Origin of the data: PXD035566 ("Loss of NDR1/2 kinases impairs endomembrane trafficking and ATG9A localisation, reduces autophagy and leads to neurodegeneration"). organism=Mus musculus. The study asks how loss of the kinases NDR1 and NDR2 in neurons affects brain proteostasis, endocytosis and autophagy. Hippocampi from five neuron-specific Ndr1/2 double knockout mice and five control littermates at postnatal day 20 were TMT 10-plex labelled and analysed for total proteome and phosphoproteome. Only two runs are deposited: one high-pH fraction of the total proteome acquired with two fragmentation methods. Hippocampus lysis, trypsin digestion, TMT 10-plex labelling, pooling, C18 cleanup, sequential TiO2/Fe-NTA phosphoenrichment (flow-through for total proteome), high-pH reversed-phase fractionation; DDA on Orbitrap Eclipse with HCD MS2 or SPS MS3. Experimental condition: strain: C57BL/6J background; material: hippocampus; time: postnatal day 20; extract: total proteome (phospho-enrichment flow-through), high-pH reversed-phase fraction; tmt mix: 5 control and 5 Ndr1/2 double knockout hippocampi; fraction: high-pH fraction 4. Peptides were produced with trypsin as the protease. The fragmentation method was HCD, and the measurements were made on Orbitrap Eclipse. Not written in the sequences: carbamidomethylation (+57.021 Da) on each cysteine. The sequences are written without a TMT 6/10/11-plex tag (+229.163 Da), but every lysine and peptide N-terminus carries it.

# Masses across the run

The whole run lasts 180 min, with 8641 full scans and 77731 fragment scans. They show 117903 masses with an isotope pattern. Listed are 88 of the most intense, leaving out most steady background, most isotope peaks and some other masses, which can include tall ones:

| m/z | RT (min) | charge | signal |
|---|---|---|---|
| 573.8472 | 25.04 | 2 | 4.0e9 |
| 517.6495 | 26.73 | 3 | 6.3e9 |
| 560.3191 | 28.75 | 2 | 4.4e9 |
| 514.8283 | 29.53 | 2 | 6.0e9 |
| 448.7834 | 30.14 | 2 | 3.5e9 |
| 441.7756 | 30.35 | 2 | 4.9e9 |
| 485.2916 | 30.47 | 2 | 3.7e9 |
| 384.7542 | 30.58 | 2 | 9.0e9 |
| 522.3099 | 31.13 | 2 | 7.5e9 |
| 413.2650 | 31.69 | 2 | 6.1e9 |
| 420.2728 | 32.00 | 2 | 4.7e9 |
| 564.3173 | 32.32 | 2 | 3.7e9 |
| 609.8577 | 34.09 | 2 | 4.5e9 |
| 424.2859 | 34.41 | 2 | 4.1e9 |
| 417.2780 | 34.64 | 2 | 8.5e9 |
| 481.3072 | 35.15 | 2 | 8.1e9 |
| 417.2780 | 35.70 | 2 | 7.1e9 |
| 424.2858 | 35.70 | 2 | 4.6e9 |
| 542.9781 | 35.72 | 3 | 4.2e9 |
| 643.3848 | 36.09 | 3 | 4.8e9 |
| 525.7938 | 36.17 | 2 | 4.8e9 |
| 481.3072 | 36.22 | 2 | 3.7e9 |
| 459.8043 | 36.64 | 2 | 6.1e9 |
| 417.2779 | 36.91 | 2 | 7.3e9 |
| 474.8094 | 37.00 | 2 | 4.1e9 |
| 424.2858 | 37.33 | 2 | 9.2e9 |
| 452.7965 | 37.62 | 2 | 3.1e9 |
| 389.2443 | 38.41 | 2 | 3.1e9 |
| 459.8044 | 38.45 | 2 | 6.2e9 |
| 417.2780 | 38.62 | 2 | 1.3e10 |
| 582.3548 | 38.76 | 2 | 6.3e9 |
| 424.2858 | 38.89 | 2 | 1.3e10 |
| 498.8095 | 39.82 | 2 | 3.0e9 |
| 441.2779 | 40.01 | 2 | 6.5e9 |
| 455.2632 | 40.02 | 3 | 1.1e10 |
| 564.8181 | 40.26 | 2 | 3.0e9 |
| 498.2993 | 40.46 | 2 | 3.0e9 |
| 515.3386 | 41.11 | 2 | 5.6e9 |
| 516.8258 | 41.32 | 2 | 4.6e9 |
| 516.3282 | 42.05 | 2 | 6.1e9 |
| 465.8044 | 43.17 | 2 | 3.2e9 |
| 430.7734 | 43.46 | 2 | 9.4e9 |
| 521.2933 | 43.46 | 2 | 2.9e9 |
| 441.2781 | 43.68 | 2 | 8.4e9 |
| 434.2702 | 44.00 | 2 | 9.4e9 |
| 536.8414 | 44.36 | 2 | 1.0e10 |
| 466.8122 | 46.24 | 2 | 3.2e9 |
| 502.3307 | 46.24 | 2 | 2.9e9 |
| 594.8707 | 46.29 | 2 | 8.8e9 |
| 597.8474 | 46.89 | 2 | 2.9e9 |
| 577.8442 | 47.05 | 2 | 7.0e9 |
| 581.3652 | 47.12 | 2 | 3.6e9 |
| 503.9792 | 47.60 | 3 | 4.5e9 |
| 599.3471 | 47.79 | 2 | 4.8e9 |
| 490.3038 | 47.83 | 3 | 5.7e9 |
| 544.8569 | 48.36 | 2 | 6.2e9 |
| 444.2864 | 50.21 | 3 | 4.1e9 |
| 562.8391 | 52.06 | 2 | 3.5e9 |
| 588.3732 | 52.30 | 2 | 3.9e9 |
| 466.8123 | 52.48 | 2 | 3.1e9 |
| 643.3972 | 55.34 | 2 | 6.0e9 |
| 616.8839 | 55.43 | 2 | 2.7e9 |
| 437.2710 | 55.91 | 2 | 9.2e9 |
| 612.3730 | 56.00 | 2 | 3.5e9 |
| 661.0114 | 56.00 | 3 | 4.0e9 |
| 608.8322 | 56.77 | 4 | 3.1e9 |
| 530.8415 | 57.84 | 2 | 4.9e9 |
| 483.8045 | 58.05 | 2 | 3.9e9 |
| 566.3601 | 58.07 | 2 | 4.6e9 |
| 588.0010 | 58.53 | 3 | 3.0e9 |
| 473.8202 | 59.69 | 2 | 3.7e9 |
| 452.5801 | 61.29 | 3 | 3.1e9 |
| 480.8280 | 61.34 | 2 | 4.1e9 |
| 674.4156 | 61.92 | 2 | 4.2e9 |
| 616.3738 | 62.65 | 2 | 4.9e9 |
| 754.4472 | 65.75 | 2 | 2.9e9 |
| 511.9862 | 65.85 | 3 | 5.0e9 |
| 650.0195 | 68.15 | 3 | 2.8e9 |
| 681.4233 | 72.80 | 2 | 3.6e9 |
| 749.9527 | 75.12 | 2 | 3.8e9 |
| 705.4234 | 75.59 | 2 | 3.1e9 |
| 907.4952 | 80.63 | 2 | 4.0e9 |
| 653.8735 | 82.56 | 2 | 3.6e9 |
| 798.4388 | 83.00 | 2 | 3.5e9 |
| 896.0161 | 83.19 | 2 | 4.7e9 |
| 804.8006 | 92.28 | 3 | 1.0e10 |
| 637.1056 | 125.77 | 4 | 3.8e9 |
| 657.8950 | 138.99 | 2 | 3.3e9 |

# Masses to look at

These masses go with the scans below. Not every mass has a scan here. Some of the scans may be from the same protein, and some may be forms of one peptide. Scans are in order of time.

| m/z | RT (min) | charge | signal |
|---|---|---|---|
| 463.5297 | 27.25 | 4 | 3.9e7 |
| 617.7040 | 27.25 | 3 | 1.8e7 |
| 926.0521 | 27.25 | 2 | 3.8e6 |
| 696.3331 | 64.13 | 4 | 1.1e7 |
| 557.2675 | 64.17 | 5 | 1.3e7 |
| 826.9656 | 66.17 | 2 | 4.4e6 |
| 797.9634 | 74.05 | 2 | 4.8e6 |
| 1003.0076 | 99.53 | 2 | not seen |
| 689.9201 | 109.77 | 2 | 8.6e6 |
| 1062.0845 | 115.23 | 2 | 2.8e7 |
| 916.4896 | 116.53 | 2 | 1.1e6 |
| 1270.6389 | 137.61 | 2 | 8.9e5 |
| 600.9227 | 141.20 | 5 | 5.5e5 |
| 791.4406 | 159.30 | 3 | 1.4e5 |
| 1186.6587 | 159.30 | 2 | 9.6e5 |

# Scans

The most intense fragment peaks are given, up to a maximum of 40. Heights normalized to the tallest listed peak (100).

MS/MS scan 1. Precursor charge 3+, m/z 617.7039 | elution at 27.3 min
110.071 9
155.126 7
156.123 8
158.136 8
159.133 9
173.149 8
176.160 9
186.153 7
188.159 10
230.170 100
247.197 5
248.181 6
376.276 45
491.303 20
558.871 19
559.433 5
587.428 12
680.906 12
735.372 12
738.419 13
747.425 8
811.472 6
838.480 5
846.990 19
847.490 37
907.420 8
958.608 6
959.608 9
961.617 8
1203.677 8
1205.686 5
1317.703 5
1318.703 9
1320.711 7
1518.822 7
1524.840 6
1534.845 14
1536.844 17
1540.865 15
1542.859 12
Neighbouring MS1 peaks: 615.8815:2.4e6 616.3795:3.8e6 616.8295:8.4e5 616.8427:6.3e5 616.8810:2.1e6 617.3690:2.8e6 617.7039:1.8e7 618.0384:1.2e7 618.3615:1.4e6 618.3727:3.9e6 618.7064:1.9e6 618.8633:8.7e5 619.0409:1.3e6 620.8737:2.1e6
Suggested sequence: KKGDEDDK, 99%
Peak annotations: {"intact tag": 230.170, "y1": 376.276, "y2": 491.303, "b4^2": 558.871, "a1": 559.433, "b1": 587.428, "b6^2": 680.906, "y4": 735.372, "b7^2": 738.419, "y6": 907.420}

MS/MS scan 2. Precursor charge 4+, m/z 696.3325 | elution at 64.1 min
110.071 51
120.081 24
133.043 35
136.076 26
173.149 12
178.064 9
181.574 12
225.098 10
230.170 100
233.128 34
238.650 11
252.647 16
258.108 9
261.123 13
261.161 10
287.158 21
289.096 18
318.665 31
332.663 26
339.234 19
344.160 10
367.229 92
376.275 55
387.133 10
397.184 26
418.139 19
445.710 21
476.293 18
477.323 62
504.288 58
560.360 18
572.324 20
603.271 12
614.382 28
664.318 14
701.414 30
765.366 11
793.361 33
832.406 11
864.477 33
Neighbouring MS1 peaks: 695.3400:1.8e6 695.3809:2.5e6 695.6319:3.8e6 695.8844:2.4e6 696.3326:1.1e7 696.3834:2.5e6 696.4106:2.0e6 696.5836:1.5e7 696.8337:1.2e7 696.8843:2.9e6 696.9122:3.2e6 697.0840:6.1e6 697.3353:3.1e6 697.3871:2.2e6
Suggested sequence: HHCEPYTSFCQEIYSHTK, 99%
Peak annotations: {"immonium H": 110.071, "immonium F": 120.081, "immonium C(cam)": 133.043, "immonium Y": 136.076, "SH internal": 225.098, "intact tag": 230.170, "PY-28 internal": 233.128, "b2^2": 252.647, "QE internal": 258.108, "PY internal": 261.123, "CQ internal": 289.096, "b3^2": 332.663, "a1": 339.234, "b1": 367.229, "y1": 376.275, "CEP internal": 387.133, "b4^2": 397.184, "CQE internal": 418.139, "b5^2": 445.710, "a2": 476.293, "y2": 477.323, "b2": 504.288, "y3": 614.382, "b3": 664.318, "y4": 701.414, "a4": 765.366, "b4": 793.361, "y5": 864.477}

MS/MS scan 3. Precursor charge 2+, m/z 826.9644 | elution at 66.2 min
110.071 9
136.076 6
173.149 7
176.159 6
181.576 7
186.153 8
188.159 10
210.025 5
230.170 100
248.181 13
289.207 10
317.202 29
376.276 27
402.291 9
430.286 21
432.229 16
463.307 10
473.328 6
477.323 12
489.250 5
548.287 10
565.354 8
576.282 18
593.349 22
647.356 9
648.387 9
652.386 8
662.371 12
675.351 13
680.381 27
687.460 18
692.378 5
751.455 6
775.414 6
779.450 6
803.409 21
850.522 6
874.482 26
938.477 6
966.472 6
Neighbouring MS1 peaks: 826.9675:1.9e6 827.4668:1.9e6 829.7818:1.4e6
Suggested sequence: SLYSVPEGQSK, 99%
Peak annotations: {"immonium Y": 136.076, "intact tag": 230.170, "a1": 289.207, "b1": 317.202, "y1": 376.276, "a2": 402.291, "b2": 430.286, "y2": 463.307, "a3": 565.354, "b3": 593.349, "y4": 648.387, "a4": 652.386, "b4-18": 662.371, "b4": 680.381, "a5": 751.455, "b5": 779.450, "y6": 874.482}

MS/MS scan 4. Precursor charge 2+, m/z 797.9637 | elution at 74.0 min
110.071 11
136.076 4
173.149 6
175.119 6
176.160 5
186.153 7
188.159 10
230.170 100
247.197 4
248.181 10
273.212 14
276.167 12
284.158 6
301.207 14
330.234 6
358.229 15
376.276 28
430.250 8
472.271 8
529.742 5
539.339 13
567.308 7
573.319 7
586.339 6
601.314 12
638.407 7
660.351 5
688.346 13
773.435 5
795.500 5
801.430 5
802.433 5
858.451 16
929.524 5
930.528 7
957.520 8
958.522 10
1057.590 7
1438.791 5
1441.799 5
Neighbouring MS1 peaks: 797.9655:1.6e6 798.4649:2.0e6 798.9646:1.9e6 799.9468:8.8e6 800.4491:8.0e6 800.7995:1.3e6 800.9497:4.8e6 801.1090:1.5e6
Suggested sequence: AGNESLGVVYK, 99%
Peak annotations: {"immonium Y": 136.076, "intact tag": 230.170, "a1": 273.212, "b1": 301.207, "a2": 330.234, "b2": 358.229, "y1": 376.276, "b3": 472.271, "y2": 539.339, "a4": 573.319, "b4": 601.314, "y3": 638.407, "a5": 660.351, "b5": 688.346, "a6": 773.435, "b6": 801.430, "b6 isotope": 802.433, "b7": 858.451, "a8": 929.524, "b8": 957.520}

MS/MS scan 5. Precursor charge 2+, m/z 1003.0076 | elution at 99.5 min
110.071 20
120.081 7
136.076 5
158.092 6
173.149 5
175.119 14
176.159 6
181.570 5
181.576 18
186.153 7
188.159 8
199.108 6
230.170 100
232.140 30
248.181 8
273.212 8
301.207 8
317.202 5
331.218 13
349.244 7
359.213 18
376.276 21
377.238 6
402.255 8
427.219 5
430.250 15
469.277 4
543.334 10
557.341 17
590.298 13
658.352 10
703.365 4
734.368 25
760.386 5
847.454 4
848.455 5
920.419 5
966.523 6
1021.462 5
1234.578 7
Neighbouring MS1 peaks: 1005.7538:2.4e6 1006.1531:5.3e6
Suggested sequence: EALCGCTVNIPTIDGR, 99%
Peak annotations: {"y1-17": 158.092, "y1": 175.119, "intact tag": 230.170, "y2": 232.140, "a1": 331.218, "b1": 359.213, "a2": 402.255, "PTID internal": 427.219, "b2": 430.250, "b3": 543.334, "y6": 658.352, "b4": 703.365, "b5": 760.386, "b6": 920.419, "b7": 1021.462, "b9": 1234.578}

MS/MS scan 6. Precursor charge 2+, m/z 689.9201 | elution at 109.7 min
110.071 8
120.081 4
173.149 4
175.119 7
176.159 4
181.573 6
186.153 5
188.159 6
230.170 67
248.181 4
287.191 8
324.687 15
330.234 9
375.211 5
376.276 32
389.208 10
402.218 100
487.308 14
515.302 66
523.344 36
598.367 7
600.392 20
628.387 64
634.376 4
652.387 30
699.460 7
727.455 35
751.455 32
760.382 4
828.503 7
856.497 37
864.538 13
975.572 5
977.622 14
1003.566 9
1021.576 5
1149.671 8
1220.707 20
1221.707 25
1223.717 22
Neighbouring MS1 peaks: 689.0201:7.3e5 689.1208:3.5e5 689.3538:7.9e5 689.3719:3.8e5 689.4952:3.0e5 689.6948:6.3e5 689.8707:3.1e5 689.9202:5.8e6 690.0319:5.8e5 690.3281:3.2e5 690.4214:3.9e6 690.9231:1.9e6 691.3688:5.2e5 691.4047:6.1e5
Suggested sequence: GDLIVEFK, 99%
Peak annotations: {"immonium F": 120.081, "intact tag": 230.170, "b1": 287.191, "y1": 376.276, "b2": 402.218, "a3": 487.308, "b3": 515.302, "y2": 523.344, "a4": 600.392, "b4": 628.387, "y3-18": 634.376, "y3": 652.387, "a5": 699.460, "b5": 727.455, "y4": 751.455, "a6": 828.503, "b6": 856.497, "y5": 864.538, "a7": 975.572, "y6": 977.622, "b7": 1003.566}

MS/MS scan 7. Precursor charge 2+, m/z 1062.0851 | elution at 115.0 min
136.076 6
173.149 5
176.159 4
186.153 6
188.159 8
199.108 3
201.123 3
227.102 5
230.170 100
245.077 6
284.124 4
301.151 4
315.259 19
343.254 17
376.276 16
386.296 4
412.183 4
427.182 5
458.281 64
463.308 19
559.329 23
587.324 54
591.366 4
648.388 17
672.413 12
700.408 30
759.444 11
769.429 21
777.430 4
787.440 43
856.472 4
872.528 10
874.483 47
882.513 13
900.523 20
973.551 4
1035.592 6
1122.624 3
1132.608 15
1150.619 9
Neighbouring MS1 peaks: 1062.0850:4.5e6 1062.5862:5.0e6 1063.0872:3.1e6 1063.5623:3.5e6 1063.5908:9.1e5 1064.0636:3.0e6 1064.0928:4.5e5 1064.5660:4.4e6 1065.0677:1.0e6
Compared with scan 3, this peptide measures about 470.24 Da heavier. Recurring here: that scan's y1, y2, y4 and y6. Shifted by that mass: that scan's b1 to 787.440 (b5 here), b2 to 900.523 (b6 here), b4 to 1150.619 (b8 here).
Suggested sequence: IDELSLYSVPEGQSK, 99%
Peak annotations: {"immonium Y": 136.076, "PE-28 internal": 199.108, "LS internal": 201.123, "PE internal": 227.102, "intact tag": 230.170, "DE internal": 245.077, "PEG internal": 284.124, "a1": 315.259, "b1": 343.254, "y1": 376.276, "PEGQ internal": 412.183, "b2": 458.281, "y2": 463.308, "a3": 559.329, "b3": 587.324, "y3": 591.366, "y4": 648.388, "a4": 672.413, "b4": 700.408, "a5": 759.444, "b5-18": 769.429, "y5": 777.430, "b5": 787.440, "y6-18": 856.472, "a6": 872.528, "y6": 874.483, "b6-18": 882.513, "b6": 900.523, "y7": 973.551, "a8": 1122.624, "b8-18": 1132.608, "b8": 1150.619}

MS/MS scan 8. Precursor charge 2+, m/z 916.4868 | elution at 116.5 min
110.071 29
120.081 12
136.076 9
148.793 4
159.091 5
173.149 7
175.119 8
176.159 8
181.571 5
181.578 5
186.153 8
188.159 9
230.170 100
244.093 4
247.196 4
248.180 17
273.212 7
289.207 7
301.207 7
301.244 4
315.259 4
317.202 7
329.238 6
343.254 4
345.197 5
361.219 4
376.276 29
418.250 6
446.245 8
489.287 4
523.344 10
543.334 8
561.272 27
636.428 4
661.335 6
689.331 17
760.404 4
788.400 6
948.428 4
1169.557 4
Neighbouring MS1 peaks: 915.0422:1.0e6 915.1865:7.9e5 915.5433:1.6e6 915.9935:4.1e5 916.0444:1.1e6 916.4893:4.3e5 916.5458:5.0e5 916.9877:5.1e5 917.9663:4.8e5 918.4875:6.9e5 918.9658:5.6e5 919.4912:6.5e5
Suggested sequence: SEDQVCTFLFK, 99%
Peak annotations: {"immonium F": 120.081, "intact tag": 230.170, "a1": 289.207, "b1": 317.202, "y1": 376.276, "a2": 418.250, "b2": 446.245, "y2": 523.344, "b3": 561.272, "y3": 636.428, "a4": 661.335, "b4": 689.331, "a5": 760.404, "b5": 788.400, "b6": 948.428}

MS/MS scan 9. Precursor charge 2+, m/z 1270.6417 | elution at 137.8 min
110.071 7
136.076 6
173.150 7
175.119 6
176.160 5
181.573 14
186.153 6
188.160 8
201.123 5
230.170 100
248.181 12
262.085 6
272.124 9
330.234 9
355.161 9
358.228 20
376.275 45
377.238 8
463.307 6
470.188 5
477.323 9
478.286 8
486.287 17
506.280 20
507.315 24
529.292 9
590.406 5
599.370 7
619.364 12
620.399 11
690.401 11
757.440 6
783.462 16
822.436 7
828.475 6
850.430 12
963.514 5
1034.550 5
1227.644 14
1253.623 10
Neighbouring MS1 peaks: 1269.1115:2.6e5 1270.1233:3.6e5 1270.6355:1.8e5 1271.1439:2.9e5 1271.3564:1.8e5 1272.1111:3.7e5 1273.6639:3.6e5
Suggested sequence: FELACLANLCPETAEESK, 98%
Peak annotations: {"intact tag": 230.170, "y1": 376.275, "b1": 377.238, "y2": 463.307, "a2": 478.286, "b2": 506.280, "b3": 619.364, "b4": 690.401, "a5": 822.436, "b5": 850.430, "b6": 963.514, "b7": 1034.550}

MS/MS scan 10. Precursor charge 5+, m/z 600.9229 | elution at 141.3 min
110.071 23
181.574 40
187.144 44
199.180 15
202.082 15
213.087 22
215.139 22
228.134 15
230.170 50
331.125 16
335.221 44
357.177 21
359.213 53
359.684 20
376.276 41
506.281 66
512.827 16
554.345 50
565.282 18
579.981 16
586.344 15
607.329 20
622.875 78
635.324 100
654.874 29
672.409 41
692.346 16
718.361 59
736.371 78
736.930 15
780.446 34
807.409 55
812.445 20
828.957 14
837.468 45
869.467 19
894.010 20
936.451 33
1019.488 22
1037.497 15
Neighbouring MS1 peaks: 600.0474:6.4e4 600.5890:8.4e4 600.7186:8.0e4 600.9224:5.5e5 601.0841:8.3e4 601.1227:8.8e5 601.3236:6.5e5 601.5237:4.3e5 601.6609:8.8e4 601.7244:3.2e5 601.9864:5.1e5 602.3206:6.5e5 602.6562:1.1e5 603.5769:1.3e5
Suggested sequence: EFETAETLLNSEVHM[+15.9949]LLEHRK, 99%
Peak annotations: {"immonium H": 110.071, "TL-28 internal": 187.144, "NS internal": 202.082, "TL internal": 215.139, "LN internal": 228.134, "intact tag": 230.170, "NSE internal": 331.125, "y3^2": 335.221, "b1": 359.213, "y1": 376.276, "b2": 506.281, "y6^2": 512.827, "y7-64^2": 554.345, "y12^3": 579.981, "y7^2": 586.344, "a3": 607.329, "y8-64^2": 622.875, "b3": 635.324, "y8^2": 654.874, "b4-18": 718.361, "b4": 736.371, "y11-64^2": 780.446, "b5": 807.409, "y11^2": 812.445, "y12-64^2": 837.468, "y12^2": 869.467, "b6": 936.451, "b7-18": 1019.488, "b7": 1037.497}

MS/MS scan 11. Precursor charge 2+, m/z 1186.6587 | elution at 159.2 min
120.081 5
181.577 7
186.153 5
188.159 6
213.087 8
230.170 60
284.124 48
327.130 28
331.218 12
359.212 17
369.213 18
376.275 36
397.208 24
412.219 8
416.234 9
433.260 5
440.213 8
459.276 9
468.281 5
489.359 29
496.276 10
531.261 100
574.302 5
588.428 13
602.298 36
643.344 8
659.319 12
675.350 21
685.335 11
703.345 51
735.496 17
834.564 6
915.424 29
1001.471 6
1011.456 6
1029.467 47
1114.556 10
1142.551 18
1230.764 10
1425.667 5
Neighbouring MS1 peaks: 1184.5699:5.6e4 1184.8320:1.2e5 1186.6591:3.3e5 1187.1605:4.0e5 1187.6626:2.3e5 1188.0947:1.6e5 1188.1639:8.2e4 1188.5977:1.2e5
Suggested sequence: EGDATPDNIPADIVFVLK, 99%
Peak annotations: {"immonium F": 120.081, "PD internal": 213.087, "intact tag": 230.170, "PAD internal": 284.124, "PDN internal": 327.130, "a1": 331.218, "b1": 359.212, "y1": 376.275, "IPAD internal": 397.208, "b2": 416.234, "PDNI internal": 440.213, "y2": 489.359, "PADIV internal": 496.276, "b3": 531.261, "a4": 574.302, "y3": 588.428, "b4": 602.298, "PADIVF internal": 643.344, "a5": 675.350, "b5-18": 685.335, "b5": 703.345, "y4": 735.496, "y5": 834.564, "b7": 915.424, "a8": 1001.471, "b8-18": 1011.456, "b8": 1029.467, "a9": 1114.556, "b9": 1142.551, "y9": 1230.764, "b12": 1425.667}

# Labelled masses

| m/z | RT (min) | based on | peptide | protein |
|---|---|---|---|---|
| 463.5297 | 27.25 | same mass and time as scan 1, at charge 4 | KKGDEDDK | Psme1 |
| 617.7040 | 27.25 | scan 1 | KKGDEDDK | Psme1 |
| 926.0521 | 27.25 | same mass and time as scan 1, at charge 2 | KKGDEDDK | Psme1 |
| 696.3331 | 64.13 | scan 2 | HHCEPYTSFCQEIYSHTK | Apoo |
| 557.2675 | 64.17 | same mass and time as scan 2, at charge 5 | HHCEPYTSFCQEIYSHTK | Apoo |
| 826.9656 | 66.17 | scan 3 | SLYSVPEGQSK | Apoo |
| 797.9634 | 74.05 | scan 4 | AGNESLGVVYK | Rnf113a2 |
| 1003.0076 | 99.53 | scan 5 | EALCGCTVNIPTIDGR | Dnajb5 |
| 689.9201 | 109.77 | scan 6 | GDLIVEFK | Dnajb5 |
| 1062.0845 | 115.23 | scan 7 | IDELSLYSVPEGQSK | Apoo |
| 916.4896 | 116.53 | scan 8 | SEDQVCTFLFK | Rnf113a2 |
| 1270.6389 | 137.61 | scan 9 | FELACLANLCPETAEESK | Polr2d |
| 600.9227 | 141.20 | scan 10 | EFETAETLLNSEVHM[+15.9949]LLEHRK | Polr2d |
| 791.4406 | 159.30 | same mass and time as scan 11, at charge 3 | EGDATPDNIPADIVFVLK | Dnajb5 |
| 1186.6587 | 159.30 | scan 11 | EGDATPDNIPADIVFVLK | Dnajb5 |

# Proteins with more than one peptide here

- Scans 2, 3 and 7: 3 peptides of MICOS complex subunit Mic26 (Apoo, Q9DCZ4). These scans cover residues 37-51 and 69-86 of its 198 residues.
- Scans 4 and 8: 2 peptides of RING finger protein 113A (Rnf113a2, Q9D7A3). These scans cover residues 10-20 and 91-101 of its 345 residues.
- Scans 5, 6 and 11: 3 peptides of DnaJ homolog subfamily B member 5 (Dnajb5, O89114). These scans cover residues 230-247, 271-286 and 319-326 of its 348 residues.
- Scans 9 and 10: 2 peptides of DNA-directed RNA polymerase II subunit RPB4 (Polr2d, Q9D7M8). These scans cover residues 25-45 and 95-112 of its 142 residues.